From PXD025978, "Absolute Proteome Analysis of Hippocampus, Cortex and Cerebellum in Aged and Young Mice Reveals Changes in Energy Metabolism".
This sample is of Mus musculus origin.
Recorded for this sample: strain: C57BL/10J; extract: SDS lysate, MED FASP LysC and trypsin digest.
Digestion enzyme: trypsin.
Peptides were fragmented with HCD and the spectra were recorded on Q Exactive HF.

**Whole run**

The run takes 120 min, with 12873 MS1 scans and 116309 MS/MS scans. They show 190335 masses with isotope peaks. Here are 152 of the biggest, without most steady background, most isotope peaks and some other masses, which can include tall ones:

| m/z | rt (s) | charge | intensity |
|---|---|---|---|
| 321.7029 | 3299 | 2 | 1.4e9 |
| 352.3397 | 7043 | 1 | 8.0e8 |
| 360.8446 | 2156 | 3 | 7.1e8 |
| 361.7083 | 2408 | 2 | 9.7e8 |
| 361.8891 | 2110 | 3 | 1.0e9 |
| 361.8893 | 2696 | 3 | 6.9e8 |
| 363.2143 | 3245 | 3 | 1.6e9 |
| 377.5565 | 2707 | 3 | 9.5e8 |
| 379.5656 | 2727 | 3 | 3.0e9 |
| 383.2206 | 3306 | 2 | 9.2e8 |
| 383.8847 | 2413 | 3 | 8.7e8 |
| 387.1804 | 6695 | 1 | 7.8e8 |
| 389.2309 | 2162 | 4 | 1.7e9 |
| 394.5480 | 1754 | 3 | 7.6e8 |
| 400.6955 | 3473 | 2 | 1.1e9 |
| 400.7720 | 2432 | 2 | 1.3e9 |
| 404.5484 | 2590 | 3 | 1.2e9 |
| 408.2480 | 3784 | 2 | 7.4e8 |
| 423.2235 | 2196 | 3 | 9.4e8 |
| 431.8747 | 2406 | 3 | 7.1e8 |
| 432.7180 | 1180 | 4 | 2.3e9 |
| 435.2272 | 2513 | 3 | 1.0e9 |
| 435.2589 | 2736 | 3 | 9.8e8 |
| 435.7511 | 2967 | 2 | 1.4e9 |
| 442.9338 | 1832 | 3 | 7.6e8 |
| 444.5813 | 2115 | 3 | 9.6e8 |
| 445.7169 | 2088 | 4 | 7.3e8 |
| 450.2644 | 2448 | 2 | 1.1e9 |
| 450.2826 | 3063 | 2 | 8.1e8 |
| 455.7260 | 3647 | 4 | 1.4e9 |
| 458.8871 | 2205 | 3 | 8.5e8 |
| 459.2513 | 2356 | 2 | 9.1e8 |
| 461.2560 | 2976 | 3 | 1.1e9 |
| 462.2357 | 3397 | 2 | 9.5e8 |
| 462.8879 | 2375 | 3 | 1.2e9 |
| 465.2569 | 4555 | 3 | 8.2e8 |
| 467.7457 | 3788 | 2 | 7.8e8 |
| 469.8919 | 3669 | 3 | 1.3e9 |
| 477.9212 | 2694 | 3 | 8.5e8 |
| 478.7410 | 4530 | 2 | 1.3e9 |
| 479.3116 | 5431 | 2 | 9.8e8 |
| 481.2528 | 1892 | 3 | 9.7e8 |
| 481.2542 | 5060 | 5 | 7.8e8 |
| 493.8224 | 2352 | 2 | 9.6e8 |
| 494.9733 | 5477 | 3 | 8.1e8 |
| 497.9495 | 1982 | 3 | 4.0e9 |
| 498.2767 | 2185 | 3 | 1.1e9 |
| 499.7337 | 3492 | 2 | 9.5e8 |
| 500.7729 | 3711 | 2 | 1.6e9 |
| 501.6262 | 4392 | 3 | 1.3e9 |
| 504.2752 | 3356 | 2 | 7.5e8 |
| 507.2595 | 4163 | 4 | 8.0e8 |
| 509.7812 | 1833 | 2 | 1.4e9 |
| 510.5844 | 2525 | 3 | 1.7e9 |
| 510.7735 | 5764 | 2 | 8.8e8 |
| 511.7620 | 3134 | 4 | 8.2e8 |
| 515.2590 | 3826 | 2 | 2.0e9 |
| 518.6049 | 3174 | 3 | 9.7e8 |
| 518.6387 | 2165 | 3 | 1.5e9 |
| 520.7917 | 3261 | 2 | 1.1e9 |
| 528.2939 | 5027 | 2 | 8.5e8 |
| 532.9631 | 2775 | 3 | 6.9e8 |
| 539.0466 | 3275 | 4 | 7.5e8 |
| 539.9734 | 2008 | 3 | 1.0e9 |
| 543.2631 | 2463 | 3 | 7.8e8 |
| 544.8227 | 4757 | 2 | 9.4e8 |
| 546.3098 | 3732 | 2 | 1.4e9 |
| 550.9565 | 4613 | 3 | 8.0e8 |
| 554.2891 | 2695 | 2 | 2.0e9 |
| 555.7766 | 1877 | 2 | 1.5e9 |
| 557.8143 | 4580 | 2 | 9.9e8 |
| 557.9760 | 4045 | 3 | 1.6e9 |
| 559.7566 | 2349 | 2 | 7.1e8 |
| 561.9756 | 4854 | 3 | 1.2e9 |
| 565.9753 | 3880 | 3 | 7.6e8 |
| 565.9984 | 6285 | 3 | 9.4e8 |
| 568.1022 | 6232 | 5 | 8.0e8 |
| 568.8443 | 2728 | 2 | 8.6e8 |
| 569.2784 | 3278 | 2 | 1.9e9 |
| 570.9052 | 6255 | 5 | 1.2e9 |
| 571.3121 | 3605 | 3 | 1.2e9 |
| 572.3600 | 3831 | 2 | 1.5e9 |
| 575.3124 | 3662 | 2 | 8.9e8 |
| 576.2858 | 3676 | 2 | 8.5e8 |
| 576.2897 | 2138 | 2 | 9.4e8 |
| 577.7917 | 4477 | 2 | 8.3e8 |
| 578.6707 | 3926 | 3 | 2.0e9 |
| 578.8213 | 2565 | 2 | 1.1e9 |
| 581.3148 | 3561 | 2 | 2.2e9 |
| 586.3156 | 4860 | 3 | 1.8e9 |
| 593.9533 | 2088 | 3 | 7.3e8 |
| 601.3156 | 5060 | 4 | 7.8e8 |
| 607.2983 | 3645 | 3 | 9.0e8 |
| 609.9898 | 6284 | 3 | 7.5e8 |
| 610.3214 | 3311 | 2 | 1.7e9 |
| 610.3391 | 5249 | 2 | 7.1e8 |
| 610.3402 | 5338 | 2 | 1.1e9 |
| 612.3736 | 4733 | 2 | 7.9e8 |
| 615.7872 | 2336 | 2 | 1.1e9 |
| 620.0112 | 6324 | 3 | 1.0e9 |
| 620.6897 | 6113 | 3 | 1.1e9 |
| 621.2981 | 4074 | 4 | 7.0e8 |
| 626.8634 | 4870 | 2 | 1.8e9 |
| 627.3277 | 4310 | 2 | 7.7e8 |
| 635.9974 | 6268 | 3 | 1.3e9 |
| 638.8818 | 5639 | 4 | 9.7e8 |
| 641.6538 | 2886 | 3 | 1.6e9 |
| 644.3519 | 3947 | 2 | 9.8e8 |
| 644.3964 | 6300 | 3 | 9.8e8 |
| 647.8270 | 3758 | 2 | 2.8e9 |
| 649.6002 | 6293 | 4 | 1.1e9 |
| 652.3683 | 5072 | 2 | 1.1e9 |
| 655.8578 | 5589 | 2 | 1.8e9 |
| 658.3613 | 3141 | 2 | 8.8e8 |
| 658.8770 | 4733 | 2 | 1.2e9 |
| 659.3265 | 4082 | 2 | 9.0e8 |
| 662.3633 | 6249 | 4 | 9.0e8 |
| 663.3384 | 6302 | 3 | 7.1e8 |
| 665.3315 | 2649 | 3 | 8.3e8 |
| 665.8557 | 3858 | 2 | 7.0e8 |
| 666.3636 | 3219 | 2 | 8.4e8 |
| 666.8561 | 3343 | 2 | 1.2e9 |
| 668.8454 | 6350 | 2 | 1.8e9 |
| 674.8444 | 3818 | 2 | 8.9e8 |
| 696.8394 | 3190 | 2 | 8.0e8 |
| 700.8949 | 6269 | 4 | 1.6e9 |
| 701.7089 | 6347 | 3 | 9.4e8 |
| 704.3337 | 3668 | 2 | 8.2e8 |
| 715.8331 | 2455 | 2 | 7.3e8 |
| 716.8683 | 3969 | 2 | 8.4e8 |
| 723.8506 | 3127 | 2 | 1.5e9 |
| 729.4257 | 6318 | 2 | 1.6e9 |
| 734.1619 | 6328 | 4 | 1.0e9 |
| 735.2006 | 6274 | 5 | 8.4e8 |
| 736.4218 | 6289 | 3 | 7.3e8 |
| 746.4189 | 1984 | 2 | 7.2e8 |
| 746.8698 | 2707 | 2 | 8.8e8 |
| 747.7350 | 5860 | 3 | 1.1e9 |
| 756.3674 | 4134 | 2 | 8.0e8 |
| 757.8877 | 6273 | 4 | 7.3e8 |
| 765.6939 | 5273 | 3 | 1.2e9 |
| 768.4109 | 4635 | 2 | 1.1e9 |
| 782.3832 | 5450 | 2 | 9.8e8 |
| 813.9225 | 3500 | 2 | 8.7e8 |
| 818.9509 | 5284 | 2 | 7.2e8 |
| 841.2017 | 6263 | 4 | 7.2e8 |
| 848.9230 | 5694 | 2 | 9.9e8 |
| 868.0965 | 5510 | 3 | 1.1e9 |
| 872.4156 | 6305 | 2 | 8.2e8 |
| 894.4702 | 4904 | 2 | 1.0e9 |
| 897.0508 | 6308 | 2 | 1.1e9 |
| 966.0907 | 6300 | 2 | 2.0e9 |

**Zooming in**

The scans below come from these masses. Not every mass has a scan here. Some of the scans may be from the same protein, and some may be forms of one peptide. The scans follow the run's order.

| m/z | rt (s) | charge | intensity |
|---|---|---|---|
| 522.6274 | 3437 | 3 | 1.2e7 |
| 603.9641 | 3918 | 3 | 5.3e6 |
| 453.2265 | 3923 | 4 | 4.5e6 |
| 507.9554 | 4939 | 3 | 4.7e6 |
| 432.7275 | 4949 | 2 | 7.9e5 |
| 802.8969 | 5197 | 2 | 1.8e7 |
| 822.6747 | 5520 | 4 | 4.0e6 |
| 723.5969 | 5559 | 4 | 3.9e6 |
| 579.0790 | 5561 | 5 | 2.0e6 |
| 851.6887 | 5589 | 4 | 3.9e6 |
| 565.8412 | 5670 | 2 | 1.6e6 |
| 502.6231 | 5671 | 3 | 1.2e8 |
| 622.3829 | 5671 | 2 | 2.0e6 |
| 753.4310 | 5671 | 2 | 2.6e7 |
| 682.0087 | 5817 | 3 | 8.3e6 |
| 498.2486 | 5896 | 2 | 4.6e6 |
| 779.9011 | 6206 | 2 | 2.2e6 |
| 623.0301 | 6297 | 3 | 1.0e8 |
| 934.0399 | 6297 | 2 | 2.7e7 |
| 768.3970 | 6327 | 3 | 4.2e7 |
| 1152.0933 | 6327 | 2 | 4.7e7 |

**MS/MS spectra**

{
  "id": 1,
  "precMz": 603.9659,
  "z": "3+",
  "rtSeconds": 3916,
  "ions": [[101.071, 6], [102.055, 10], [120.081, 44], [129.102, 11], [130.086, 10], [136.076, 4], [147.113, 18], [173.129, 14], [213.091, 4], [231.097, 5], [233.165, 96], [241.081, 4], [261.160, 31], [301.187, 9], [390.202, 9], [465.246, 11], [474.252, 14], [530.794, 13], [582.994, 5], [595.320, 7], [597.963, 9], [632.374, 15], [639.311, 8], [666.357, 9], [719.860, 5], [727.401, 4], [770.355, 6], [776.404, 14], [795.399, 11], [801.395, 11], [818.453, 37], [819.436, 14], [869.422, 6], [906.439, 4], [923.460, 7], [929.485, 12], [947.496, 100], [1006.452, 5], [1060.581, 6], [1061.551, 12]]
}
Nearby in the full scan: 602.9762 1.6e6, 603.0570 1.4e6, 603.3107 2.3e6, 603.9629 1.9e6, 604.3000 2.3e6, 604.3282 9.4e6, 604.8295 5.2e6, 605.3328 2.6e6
Peak identities: 147.113 y1+ | 595.320 y4+ | 666.357 y5+ | 795.399 y6+ | 923.460 y7+ | 719.860 y11++ | 776.404 y12++ | 129.102 y1-H2O+ | 130.086 y1-NH3+ | 906.439 y7-NH3+ | 241.081 b2-H2O+ | 639.311 b5-H2O+ | 770.355 b6-H2O+ | 869.422 b7-H2O+ | 102.055 a1+ | 231.097 a2+ | 597.963 parent-H2O+++ | 101.071 immonium Q | 136.076 immonium Y
Candidate peptides:
1) EEIERMVQEAERYK 99%
Source protein: Heat shock 70 kDa protein 1A (Hspa1a, Q61696) (or a close relative)

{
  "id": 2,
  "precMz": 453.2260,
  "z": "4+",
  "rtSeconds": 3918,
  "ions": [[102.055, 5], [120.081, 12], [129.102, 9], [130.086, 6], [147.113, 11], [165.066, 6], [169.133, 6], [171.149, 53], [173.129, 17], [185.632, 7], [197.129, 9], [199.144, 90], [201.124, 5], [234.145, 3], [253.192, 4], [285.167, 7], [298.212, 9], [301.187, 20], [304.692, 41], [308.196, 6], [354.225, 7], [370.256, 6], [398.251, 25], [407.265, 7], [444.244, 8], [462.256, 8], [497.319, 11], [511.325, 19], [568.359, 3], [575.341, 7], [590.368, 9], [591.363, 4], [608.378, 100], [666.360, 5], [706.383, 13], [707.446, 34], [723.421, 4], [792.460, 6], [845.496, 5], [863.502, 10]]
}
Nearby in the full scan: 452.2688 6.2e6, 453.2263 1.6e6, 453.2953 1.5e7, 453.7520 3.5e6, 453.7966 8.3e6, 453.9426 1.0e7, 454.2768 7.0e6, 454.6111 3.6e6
Peak identities: 147.113 y1+ | 666.360 y5+ | 129.102 y1-H2O+ | 130.086 y1-NH3+ | 102.055 a1+
Candidate peptides:
1) EEIERMVQEAERYK 60%
Source protein: Heat shock 70 kDa protein 1A (Hspa1a, Q61696) (or a close relative), if the peptide is right
Further peaks fit a co-eluting peptide: VVVPPLPGK (2+), giving 199.144 b2+ | 298.212 b3+ | 301.187 y3+ | 511.325 y5+ | 608.378 y6+ | 707.446 y7+

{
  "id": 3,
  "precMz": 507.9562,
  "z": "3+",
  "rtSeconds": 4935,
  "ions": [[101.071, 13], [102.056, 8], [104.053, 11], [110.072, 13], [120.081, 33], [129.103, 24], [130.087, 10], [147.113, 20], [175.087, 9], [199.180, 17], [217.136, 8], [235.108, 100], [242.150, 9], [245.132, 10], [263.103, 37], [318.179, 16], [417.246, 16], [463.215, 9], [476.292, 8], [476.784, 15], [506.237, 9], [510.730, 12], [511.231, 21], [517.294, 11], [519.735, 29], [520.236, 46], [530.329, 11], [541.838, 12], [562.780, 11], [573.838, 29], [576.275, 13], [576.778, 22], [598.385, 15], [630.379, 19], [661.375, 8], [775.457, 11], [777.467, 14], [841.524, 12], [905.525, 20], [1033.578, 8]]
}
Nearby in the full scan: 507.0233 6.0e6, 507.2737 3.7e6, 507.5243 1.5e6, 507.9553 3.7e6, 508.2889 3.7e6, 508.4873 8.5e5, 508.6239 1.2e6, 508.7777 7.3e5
Peak identities: 147.113 y1+ | 777.467 y6+ | 905.525 y7+ | 1033.578 y8+ | 517.294 y8++ | 573.838 y9++ | 630.379 y10++ | 263.103 b2+ | 129.103 y1-H2O+ | 130.087 y1-NH3+ | 841.524 y7-CH4SO+ | 541.838 y9-CH4SO++ | 598.385 y10-CH4SO++ | 235.108 a2+ | 242.150 internal LQ | 101.071 immonium Q | 104.053 immonium M | 120.081 immonium F
Candidate peptides:
1) DFLLQQTM[+15.9949]LRIK 99%
Source protein: Lactoylglutathione lyase (Glo1, Q9CPU0)
Further peaks fit a co-eluting peptide: ELRDHADSNIVIMLVGNK (4+), giving 318.179 y3+ | 417.246 y4+ | 530.329 y5+ | 661.375 y6+

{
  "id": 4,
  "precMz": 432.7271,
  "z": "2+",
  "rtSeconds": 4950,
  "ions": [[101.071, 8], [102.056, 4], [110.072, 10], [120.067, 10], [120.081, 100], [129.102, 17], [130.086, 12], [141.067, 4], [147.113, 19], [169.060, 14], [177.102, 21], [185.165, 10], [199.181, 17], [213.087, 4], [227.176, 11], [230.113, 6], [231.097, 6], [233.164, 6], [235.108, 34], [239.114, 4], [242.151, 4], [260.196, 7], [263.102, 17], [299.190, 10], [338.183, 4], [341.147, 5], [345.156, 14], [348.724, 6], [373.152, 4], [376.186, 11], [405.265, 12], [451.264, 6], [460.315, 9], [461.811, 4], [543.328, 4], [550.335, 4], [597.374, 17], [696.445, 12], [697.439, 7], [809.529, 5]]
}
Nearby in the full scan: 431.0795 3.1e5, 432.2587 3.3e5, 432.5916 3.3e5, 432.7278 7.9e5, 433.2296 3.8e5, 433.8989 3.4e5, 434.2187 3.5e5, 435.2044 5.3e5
Peak identities: -
Candidate peptides: unidentified

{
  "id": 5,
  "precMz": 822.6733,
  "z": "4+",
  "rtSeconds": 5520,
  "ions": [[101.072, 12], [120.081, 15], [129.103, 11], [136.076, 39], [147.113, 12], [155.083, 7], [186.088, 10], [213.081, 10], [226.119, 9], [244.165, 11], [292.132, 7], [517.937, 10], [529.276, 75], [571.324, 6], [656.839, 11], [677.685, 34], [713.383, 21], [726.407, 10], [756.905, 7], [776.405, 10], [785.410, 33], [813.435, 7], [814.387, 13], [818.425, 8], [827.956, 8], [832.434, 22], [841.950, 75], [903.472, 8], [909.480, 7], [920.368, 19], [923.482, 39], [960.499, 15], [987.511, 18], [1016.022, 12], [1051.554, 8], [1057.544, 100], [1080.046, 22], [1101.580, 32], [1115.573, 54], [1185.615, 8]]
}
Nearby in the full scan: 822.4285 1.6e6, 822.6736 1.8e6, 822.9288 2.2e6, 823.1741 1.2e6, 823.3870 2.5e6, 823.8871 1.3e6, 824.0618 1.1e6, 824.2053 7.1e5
Peak identities: 147.113 y1+ | 244.165 y2+ | 571.324 y6+ | 832.434 y9+ | 903.472 y10+ | 960.499 y11+ | 1057.544 y12+ | 529.276 y12++ | 1185.615 y14+ | 813.435 b6+ | 656.839 b11++ | 713.383 b12++ | 756.905 b13++ | 785.410 b14++ | 841.950 b15++ | 923.482 b16++ | 987.511 b17++ | 1016.022 b18++ | 677.685 b18+++ | 1051.554 b19++ | 1080.046 b20++ | 1115.573 b21++ | 776.405 b22+++ | 129.103 y1-H2O+ | 155.083 internal PG | 186.088 internal QG | 226.119 internal GAP | 292.132 internal YQ | 101.072 immonium Q | 120.081 immonium F | 136.076 immonium Y
Candidate peptides:
1) REELERVCSPIISGLYQGAGAPGAGGFGAQAPK as its M+1 isotope 99%
Source protein: Heat shock 70 kDa protein 1A (Hspa1a, Q61696)

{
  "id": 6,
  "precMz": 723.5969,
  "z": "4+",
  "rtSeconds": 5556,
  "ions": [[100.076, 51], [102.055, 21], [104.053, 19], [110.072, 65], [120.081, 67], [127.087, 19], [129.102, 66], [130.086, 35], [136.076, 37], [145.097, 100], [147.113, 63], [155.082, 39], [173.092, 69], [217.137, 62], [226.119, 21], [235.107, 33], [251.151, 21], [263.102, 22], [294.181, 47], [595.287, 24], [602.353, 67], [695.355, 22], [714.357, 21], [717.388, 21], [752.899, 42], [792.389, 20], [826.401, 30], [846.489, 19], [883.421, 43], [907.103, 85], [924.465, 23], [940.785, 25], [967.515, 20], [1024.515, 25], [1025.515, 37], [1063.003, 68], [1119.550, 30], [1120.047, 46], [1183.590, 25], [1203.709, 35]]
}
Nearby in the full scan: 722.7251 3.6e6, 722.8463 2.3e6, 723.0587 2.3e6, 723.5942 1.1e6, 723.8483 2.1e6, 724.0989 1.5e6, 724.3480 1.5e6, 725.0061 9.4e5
Peak identities: 147.113 y1+ | 294.181 y2+ | 752.899 y12++ | 1063.003 y18++ | 1119.550 y19++ | 792.389 y20+++ | 883.421 y23+++ | 907.103 y24+++ | 940.785 y25+++ | 173.092 b2+ | 129.102 y1-H2O+ | 130.086 y1-NH3+ | 155.082 b2-H2O+ | 226.119 b3-H2O+ | 145.097 a2+ | 235.107 internal DF-CO | 251.151 internal HL | 263.102 internal DF | 102.055 immonium E | 110.072 immonium H | 120.081 immonium F | 1120.047 y19++ isotope
Candidate peptides:
1) ATAGDTHLGGEDFDNRLVSHFVEEFK 90%
Source protein: Heat shock 70 kDa protein 1A (Hspa1a, Q61696) (or a close relative)

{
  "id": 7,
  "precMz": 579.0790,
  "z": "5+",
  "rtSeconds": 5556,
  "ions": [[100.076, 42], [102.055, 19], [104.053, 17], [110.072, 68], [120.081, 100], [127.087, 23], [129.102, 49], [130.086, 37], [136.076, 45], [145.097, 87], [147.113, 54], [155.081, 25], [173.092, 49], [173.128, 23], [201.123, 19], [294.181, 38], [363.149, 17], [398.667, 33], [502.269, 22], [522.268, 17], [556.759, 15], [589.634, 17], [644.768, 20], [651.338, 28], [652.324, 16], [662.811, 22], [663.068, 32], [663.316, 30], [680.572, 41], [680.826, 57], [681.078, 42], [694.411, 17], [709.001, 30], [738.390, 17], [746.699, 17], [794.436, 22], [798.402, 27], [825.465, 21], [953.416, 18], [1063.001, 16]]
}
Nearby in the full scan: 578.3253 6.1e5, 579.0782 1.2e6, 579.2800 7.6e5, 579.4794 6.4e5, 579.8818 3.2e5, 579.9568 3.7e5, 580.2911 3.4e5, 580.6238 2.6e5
Same neutral mass as scan 6, in a different charge state and at about the same time. Shared peaks include scan 6's b2+, y1+, y2+ and y18++.
Peak identities: 147.113 y1+ | 294.181 y2+ | 651.338 y5+ | 798.402 y6+ | 502.269 y12+++ | 589.634 y14+++ | 1063.001 y18++ | 709.001 y18+++ | 746.699 y19+++ | 173.092 b2+ | 129.102 y1-H2O+ | 130.086 y1-NH3+ | 155.081 b2-H2O+ | 145.097 a2+ | 102.055 immonium E | 110.072 immonium H | 120.081 immonium F
Candidate peptides:
1) ATAGDTHLGGEDFDNRLVSHFVEEFK 90%
Source protein: Heat shock 70 kDa protein 1A (Hspa1a, Q61696) (or a close relative)

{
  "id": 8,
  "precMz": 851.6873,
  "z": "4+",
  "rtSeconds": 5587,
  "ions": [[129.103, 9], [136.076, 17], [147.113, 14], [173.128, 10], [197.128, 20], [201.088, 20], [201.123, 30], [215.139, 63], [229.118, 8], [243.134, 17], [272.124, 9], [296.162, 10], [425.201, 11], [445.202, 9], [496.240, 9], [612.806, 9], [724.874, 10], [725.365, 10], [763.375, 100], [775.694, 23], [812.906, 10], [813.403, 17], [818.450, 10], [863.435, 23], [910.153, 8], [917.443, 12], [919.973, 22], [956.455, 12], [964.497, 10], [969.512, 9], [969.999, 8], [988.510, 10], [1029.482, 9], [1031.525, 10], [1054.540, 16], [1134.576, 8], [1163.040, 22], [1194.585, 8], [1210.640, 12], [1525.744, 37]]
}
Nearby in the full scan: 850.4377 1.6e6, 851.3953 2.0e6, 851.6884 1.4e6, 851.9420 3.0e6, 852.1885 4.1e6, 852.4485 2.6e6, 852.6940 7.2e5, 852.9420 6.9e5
Peak identities: 147.113 y1+ | 818.450 y7+ | 1194.585 y10+ | 1525.744 y13+ | 763.375 y13++ | 812.906 y14++ | 863.435 y15++ | 919.973 y16++ | 969.512 y17++ | 1210.640 y22++ | 1054.540 y29+++ | 243.134 b2+ | 129.103 y1-H2O+ | 296.162 b3-H2O+ | 425.201 b4-H2O+ | 496.240 b5-H2O+ | 724.874 b14-H2O++ | 725.365 b14-NH3++ | 215.139 a2+ | 173.128 internal VT-CO | 197.128 internal PV | 201.088 internal AE | 201.123 internal VT | 272.124 internal AEA | 136.076 immonium Y | 813.403 y14++ isotope
Candidate peptides:
1) EIAEAYLGHPVTNAVITVPAYFNDSQRQATK 90%
Source protein: Heat shock 70 kDa protein 1A (Hspa1a, Q61696) (or a close relative)

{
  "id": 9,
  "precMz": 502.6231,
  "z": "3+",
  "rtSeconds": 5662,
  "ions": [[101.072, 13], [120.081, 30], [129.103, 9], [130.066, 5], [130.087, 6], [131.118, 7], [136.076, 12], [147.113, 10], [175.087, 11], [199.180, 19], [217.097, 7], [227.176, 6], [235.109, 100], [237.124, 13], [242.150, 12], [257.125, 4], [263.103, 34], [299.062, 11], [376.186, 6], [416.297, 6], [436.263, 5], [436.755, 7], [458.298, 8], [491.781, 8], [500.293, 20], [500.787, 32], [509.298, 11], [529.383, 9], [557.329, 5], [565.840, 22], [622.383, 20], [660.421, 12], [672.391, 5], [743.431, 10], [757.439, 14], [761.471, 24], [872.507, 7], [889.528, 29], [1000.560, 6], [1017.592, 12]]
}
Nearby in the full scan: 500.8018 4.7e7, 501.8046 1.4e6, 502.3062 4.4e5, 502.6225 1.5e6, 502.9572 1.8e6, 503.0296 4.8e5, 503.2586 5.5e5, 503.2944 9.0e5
Relative to scan 3, the neutral mass is about 16.00 Da lighter. Recurring here: scan 3's b2+ and y1+. Shifted by that mass, divided by the ion's charge: scan 3's y6+ to 761.471, y7+ to 889.528, y8+ to 1017.592, y8++ to 509.298, y9++ to 565.840.
Peak identities: 147.113 y1+ | 416.297 y3+ | 529.383 y4+ | 660.421 y5+ | 761.471 y6+ | 889.528 y7+ | 1017.592 y8+ | 509.298 y8++ | 565.840 y9++ | 622.383 y10++ | 263.103 b2+ | 376.186 b3+ | 129.103 y1-H2O+ | 130.087 y1-NH3+ | 872.507 y7-NH3+ | 436.263 y7-H2O++ | 436.755 y7-NH3++ | 1000.560 y8-NH3+ | 500.293 y8-H2O++ | 500.787 y8-NH3++ | 557.329 y9-NH3++ | 235.109 a2+ | 199.180 internal LL-CO | 227.176 internal LL | 242.150 internal LQ | 257.125 internal QQ | 101.072 immonium Q | 120.081 immonium F
Candidate peptides:
1) DFLLQQTMLRIK 99%
Source protein: Lactoylglutathione lyase (Glo1, Q9CPU0)

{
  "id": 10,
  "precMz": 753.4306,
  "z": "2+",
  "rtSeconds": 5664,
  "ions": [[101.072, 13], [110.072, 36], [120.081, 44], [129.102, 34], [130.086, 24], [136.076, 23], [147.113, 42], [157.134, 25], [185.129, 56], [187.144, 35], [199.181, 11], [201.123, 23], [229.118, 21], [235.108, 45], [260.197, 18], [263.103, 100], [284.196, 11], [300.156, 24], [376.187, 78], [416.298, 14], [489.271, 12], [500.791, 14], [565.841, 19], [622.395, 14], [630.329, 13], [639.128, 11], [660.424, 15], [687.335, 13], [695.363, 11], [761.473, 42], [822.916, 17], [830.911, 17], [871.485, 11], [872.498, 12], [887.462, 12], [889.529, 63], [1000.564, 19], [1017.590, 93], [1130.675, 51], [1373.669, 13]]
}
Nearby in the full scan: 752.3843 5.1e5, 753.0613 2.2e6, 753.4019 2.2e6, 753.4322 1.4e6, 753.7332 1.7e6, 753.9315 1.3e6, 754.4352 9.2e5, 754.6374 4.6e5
Same neutral mass as scan 9, at another charge and at about the same time. Shared peaks include scan 9's b3+, y1+, y3+, y5+, y6+, y7+, y8+ and y9++.
Peak identities: 147.113 y1+ | 260.197 y2+ | 416.298 y3+ | 660.424 y5+ | 761.473 y6+ | 889.529 y7+ | 1017.590 y8+ | 1130.675 y9+ | 565.841 y9++ | 263.103 b2+ | 376.187 b3+ | 489.271 b4+ | 129.102 y1-H2O+ | 130.086 y1-NH3+ | 872.498 y7-NH3+ | 1000.564 y8-NH3+ | 235.108 a2+ | 101.072 immonium Q | 120.081 immonium F
Candidate peptides:
1) DFLLQQTMLRIK 99%
Source protein: Lactoylglutathione lyase (Glo1, Q9CPU0)

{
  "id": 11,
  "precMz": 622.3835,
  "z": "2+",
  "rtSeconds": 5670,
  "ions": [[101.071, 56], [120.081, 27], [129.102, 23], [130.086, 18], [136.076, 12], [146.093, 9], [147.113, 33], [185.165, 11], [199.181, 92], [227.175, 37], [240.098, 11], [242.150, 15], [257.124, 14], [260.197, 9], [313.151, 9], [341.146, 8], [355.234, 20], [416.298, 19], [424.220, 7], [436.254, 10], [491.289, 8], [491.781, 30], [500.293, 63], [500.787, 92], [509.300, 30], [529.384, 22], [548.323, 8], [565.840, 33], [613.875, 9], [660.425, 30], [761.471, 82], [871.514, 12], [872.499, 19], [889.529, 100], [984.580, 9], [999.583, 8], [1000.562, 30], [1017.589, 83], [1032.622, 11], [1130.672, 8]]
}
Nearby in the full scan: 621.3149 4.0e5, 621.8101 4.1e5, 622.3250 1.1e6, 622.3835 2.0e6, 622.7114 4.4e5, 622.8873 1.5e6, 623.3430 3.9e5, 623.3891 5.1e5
Compared with scan 10, this peptide measures about 262.09 Da lighter. The two peak together, so the shorter may have broken off the longer in the ion source. Shared peaks include scan 10's y2+, y3+, y5+, y6+, y7+, y8+, y9+ and y9++. Shifted by that mass: scan 10's b4+ to 227.175 (b2+ here).
Peak identities: 147.113 y1+ | 260.197 y2+ | 416.298 y3+ | 529.384 y4+ | 660.425 y5+ | 761.471 y6+ | 889.529 y7+ | 1017.589 y8+ | 509.300 y8++ | 1130.672 y9+ | 565.840 y9++ | 227.175 b2+ | 355.234 b3+ | 129.102 y1-H2O+ | 130.086 y1-NH3+ | 871.514 y7-H2O+ | 872.499 y7-NH3+ | 999.583 y8-H2O+ | 1000.562 y8-NH3+ | 500.293 y8-H2O++ | 500.787 y8-NH3++ | 199.181 a2+ | 613.875 parent-NH3++ | 242.150 internal LQ | 257.124 internal QQ | 101.071 immonium Q
Candidate peptides:
1) LLQQTMLRIK 99%
Source protein: Lactoylglutathione lyase (Glo1, Q9CPU0)

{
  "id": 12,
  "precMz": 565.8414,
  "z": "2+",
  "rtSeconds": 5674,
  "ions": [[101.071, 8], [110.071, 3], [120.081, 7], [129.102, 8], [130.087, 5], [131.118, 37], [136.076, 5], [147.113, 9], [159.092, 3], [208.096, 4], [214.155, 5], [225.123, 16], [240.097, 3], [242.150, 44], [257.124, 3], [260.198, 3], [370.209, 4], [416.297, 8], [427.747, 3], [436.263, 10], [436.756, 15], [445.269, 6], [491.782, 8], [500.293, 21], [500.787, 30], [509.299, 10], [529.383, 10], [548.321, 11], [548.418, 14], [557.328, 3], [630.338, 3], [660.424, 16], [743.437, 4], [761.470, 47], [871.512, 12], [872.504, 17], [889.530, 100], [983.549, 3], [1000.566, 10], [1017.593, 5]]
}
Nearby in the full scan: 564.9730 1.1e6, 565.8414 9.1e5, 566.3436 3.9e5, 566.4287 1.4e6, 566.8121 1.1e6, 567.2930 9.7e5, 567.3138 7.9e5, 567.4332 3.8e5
Relative to scan 11, this peptide measures about 113.08 Da lighter. The two peak together, so the shorter may have broken off the longer in the ion source. The peaks in common include that scan's y2+, y3+, y4+, y5+, y6+, y7+, y8+ and y8++. Shifted by that mass: that scan's b3+ to 242.150 (b2+ here).
Peak identities: 147.113 y1+ | 260.198 y2+ | 416.297 y3+ | 529.383 y4+ | 660.424 y5+ | 761.470 y6+ | 889.530 y7+ | 445.269 y7++ | 1017.593 y8+ | 509.299 y8++ | 242.150 b2+ | 370.209 b3+ | 129.102 y1-H2O+ | 130.087 y1-NH3+ | 871.512 y7-H2O+ | 872.504 y7-NH3+ | 436.263 y7-H2O++ | 436.756 y7-NH3++ | 1000.566 y8-NH3+ | 500.293 y8-H2O++ | 500.787 y8-NH3++ | 225.123 b2-NH3+ | 214.155 a2+ | 557.328 parent-NH3++ | 257.124 internal QQ | 101.071 immonium Q
Candidate peptides:
1) LQQTMLRIK 99%
Source protein: Lactoylglutathione lyase (Glo1, Q9CPU0)

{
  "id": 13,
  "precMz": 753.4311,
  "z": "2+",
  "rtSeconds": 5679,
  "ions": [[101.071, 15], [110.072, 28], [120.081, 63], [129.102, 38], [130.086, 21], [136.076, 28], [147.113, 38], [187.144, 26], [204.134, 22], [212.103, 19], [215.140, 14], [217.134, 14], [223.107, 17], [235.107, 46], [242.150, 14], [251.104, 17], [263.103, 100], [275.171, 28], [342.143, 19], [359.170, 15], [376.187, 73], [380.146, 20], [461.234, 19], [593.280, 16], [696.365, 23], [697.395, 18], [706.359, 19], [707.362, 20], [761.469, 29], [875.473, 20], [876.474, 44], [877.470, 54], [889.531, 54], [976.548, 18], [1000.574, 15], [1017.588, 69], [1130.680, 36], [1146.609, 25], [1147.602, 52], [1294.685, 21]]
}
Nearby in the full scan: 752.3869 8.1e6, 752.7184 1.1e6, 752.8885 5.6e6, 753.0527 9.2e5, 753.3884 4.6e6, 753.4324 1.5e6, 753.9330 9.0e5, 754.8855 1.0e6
The same neutral mass as scan 9, at another charge and at about the same time. Recurring here: that scan's b2+, b3+, y1+, y6+, y7+ and y8+.
Peak identities: 147.113 y1+ | 761.469 y6+ | 889.531 y7+ | 1017.588 y8+ | 1130.680 y9+ | 263.103 b2+ | 376.187 b3+ | 129.102 y1-H2O+ | 130.086 y1-NH3+ | 235.107 a2+ | 242.150 internal LQ | 101.071 immonium Q | 120.081 immonium F
Candidate peptides:
1) DFLLQQTMLRIK 99%
Source protein: Lactoylglutathione lyase (Glo1, Q9CPU0)

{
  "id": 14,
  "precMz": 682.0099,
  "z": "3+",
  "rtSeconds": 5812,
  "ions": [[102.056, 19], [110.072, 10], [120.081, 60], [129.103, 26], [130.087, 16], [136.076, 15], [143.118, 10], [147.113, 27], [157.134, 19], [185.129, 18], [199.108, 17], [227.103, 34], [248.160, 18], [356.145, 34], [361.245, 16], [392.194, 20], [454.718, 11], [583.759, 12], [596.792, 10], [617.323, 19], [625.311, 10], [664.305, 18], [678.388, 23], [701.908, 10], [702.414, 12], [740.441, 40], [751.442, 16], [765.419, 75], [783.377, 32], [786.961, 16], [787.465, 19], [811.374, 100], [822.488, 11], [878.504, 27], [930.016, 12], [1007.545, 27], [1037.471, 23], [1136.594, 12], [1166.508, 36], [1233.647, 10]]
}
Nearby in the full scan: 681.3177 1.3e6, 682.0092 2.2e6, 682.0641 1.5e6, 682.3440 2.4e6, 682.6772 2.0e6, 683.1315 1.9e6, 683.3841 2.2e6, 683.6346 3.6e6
Peak identities: 147.113 y1+ | 248.160 y2+ | 361.245 y3+ | 678.388 y6+ | 765.419 y7+ | 878.504 y8+ | 1007.545 y9+ | 1136.594 y10+ | 1233.647 y11+ | 617.323 y11++ | 664.305 b6+ | 811.374 b7+ | 454.718 b8++ | 1037.471 b9+ | 1166.508 b10+ | 583.759 b10++ | 129.103 y1-H2O+ | 130.087 y1-NH3+ | 783.377 a7+ | 199.108 internal PE-CO | 227.103 internal PE | 356.145 internal PEE | 102.056 immonium E | 120.081 immonium F
Candidate peptides:
1) GESRSFFPEEISSMVLTK 99%
Source protein: Heat shock 70 kDa protein 1A (Hspa1a, Q61696) (or a close relative)

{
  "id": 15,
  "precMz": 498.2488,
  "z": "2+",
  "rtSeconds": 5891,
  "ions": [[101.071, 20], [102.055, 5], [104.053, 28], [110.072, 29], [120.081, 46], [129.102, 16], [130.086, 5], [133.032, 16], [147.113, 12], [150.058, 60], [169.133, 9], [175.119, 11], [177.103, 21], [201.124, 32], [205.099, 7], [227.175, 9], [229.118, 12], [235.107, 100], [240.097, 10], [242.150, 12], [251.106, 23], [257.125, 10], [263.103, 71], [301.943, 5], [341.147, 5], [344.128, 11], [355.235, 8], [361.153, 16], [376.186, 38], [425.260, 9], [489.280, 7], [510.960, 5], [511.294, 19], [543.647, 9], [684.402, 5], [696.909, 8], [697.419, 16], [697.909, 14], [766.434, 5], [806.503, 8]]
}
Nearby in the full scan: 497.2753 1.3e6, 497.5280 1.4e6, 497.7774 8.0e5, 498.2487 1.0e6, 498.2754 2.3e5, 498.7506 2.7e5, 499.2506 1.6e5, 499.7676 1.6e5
Against scan 10, this peptide measures about 510.36 Da lighter. Shared peaks include that scan's b2+ and b3+. Moved by the same mass: scan 10's y5+ to 150.058 (y1+ here), y6+ to 251.106 (y2+ here).
Peak identities: 150.058 y1+ | 251.106 y2+ | 263.103 b2+ | 376.186 b3+ | 361.153 y3-H2O+ | 235.107 a2+ | 227.175 internal LL | 242.150 internal LQ | 257.125 internal QQ | 355.235 internal LLQ | 101.071 immonium Q | 104.053 immonium M | 120.081 immonium F
Candidate peptides:
1) DFLLQQTM 98%
Source protein: Lactoylglutathione lyase (Glo1, Q9CPU0)

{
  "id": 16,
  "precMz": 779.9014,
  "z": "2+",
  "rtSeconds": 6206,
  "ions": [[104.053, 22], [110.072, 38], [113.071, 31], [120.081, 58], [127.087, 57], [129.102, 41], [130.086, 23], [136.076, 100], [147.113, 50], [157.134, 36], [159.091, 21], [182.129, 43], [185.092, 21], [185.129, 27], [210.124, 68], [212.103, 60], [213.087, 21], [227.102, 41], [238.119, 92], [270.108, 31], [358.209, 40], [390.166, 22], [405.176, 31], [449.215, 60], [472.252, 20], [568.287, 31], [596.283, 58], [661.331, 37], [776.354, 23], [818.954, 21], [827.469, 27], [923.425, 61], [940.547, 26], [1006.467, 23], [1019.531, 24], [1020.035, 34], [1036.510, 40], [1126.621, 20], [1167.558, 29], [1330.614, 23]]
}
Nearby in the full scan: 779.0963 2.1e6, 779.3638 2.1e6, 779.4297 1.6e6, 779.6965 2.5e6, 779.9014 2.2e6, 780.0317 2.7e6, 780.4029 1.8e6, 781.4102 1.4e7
Peak identities: 147.113 y1+ | 358.209 y3+ | 472.252 y4+ | 827.469 y7+ | 940.547 y8+ | 1126.621 y9+ | 213.087 b2+ | 270.108 b3+ | 129.102 y1-H2O+ | 130.086 y1-NH3+ | 185.092 a2+ | 136.076 immonium Y | 159.091 immonium W
Candidate peptides:
1) PDGYWIEILNPNK 99%
Source protein: Lactoylglutathione lyase (Glo1, Q9CPU0)

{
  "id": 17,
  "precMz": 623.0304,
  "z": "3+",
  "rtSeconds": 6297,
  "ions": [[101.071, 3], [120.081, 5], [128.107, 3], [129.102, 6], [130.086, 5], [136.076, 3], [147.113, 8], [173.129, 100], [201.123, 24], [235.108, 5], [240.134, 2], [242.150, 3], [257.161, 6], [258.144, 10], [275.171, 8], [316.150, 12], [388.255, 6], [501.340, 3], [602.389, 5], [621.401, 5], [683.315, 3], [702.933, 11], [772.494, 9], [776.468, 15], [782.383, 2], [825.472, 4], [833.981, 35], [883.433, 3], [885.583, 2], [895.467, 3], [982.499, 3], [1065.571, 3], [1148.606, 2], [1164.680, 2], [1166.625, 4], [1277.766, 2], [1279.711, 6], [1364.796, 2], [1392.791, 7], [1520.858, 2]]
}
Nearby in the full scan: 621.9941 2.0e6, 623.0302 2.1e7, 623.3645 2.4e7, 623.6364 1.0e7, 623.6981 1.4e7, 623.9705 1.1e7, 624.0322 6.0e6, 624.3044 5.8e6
Peak identities: 147.113 y1+ | 275.171 y2+ | 388.255 y3+ | 501.340 y4+ | 602.389 y5+ | 772.494 y7+ | 885.583 y8+ | 621.401 y11++ | 702.933 y12++ | 776.468 y13++ | 833.981 y14++ | 201.123 b2+ | 316.150 b3+ | 883.433 b7+ | 982.499 b8+ | 129.102 y1-H2O+ | 130.086 y1-NH3+ | 257.161 y2-H2O+ | 258.144 y2-NH3+ | 825.472 y14-NH3++ | 173.129 a2+ | 242.150 internal LQ | 101.071 immonium Q | 120.081 immonium F | 136.076 immonium Y
Candidate peptides:
1) SLDFYTRVLGLTLLQK 99%
Source protein: Lactoylglutathione lyase (Glo1, Q9CPU0)

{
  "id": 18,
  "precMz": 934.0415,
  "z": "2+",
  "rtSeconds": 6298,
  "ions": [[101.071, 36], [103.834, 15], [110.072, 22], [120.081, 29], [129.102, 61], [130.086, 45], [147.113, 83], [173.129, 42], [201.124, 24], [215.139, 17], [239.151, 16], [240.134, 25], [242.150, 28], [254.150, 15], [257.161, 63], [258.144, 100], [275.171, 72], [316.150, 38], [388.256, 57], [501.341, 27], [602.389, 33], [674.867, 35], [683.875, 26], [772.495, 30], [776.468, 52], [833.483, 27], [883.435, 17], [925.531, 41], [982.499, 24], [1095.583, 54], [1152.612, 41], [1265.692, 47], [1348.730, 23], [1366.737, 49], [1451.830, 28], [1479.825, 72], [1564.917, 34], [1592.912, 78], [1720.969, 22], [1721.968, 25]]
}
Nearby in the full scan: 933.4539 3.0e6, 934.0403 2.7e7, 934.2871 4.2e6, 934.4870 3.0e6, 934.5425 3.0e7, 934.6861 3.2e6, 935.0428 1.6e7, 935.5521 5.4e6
Same neutral mass as scan 17, in a different charge state and at about the same time. The peaks in common include that scan's b8+, y1+, y2+, y3+, y4+, y5+, y7+ and y13++.
Peak identities: 147.113 y1+ | 275.171 y2+ | 388.256 y3+ | 501.341 y4+ | 602.389 y5+ | 772.495 y7+ | 776.468 y13++ | 201.124 b2+ | 316.150 b3+ | 883.435 b7+ | 982.499 b8+ | 1095.583 b9+ | 1152.612 b10+ | 1265.692 b11+ | 1366.737 b12+ | 683.875 b12++ | 1479.825 b13+ | 1592.912 b14+ | 1720.969 b15+ | 129.102 y1-H2O+ | 130.086 y1-NH3+ | 257.161 y2-H2O+ | 258.144 y2-NH3+ | 1348.730 b12-H2O+ | 674.867 b12-H2O++ | 173.129 a2+ | 1451.830 a13+ | 1564.917 a14+ | 925.531 parent-NH3++ | 215.139 internal LT | 242.150 internal LQ | 101.071 immonium Q | 120.081 immonium F | 1721.968 b15+ isotope
Candidate peptides:
1) SLDFYTRVLGLTLLQK 99%
Source protein: Lactoylglutathione lyase (Glo1, Q9CPU0)

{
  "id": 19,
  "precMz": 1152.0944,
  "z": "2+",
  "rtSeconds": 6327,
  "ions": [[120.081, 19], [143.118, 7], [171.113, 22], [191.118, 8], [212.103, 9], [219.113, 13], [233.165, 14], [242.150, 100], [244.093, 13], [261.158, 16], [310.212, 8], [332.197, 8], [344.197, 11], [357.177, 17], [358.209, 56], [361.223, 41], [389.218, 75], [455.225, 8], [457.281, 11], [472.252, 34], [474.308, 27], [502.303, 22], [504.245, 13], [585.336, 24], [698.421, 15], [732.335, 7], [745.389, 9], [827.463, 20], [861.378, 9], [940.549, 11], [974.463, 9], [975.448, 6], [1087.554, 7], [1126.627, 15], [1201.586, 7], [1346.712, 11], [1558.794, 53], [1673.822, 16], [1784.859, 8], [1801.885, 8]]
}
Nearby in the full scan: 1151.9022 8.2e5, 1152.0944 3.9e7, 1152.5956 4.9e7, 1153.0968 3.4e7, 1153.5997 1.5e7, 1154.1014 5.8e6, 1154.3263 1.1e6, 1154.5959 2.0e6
Against scan 16, this peptide measures about 744.39 Da heavier. Shared peaks include scan 16's y3+, y4+, y7+, y8+ and y9+.
Peak identities: 261.158 y2+ | 358.209 y3+ | 472.252 y4+ | 585.336 y5+ | 698.421 y6+ | 827.463 y7+ | 940.549 y8+ | 1126.627 y9+ | 1346.712 y11+ | 1558.794 y13+ | 1673.822 y14+ | 1801.885 y15+ | 171.113 b2+ | 242.150 b3+ | 389.218 b4+ | 502.303 b5+ | 745.389 b7+ | 455.225 y4-NH3+ | 1784.859 y15-NH3+ | 143.118 a2+ | 361.223 a4+ | 474.308 a5+ | 191.118 internal AF-CO | 212.103 internal NP | 219.113 internal AF | 244.093 internal QD | 332.197 internal LAF | 357.177 internal IQD | 504.245 internal FIQD | 732.335 internal PDGYWI | 120.081 immonium F
Candidate peptides:
1) GLAFIQDPDGYWIEILNPNK 99%
Source protein: Lactoylglutathione lyase (Glo1, Q9CPU0)

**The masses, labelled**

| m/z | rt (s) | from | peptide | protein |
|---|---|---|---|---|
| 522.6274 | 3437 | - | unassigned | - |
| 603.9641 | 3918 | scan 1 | EEIERMVQEAERYK | Hspa1a (or a close relative) |
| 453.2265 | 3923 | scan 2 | EEIERMVQEAERYK (uncertain) | Hspa1a (or a close relative), if the peptide is right |
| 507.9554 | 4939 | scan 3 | DFLLQQTM[+15.9949]LRIK | Glo1 |
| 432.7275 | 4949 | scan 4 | unassigned | - |
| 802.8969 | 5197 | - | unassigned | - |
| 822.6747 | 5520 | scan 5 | REELERVCSPIISGLYQGAGAPGAGGFGAQAPK as its M+1 isotope | Hspa1a |
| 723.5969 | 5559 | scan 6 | ATAGDTHLGGEDFDNRLVSHFVEEFK | Hspa1a (or a close relative) |
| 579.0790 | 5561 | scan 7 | ATAGDTHLGGEDFDNRLVSHFVEEFK | Hspa1a (or a close relative) |
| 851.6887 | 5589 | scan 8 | EIAEAYLGHPVTNAVITVPAYFNDSQRQATK | Hspa1a (or a close relative) |
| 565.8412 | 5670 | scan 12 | LQQTMLRIK | Glo1 |
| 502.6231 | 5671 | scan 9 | DFLLQQTMLRIK | Glo1 |
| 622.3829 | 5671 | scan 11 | LLQQTMLRIK | Glo1 |
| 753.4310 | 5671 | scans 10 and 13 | DFLLQQTMLRIK | Glo1 |
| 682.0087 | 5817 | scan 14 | GESRSFFPEEISSMVLTK | Hspa1a (or a close relative) |
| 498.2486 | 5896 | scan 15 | DFLLQQTM | Glo1 |
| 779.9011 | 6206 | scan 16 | PDGYWIEILNPNK | Glo1 |
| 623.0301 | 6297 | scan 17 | SLDFYTRVLGLTLLQK | Glo1 |
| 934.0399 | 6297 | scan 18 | SLDFYTRVLGLTLLQK | Glo1 |
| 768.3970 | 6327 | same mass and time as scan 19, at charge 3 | GLAFIQDPDGYWIEILNPNK | Glo1 |
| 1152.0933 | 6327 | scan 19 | GLAFIQDPDGYWIEILNPNK | Glo1 |

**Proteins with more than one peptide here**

- Scans 1, 5, 6, 7, 8 and 14: 5 peptides of Heat shock 70 kDa protein 1A (Hspa1a, Q61696). These scans cover residues 109-126, 129-159, 221-246, 513-526 and 596-628 of its 641 residues. 4 of the peptides could also come from a close relative. Scan 2 may belong here too.
- Scans 3, 9, 10, 11, 12, 13, 15, 16, 17, 18 and 19: 7 peptides of Lactoylglutathione lyase (Glo1, Q9CPU0). These scans cover residues 29-40, 45-60 and 160-179 of its 184 residues.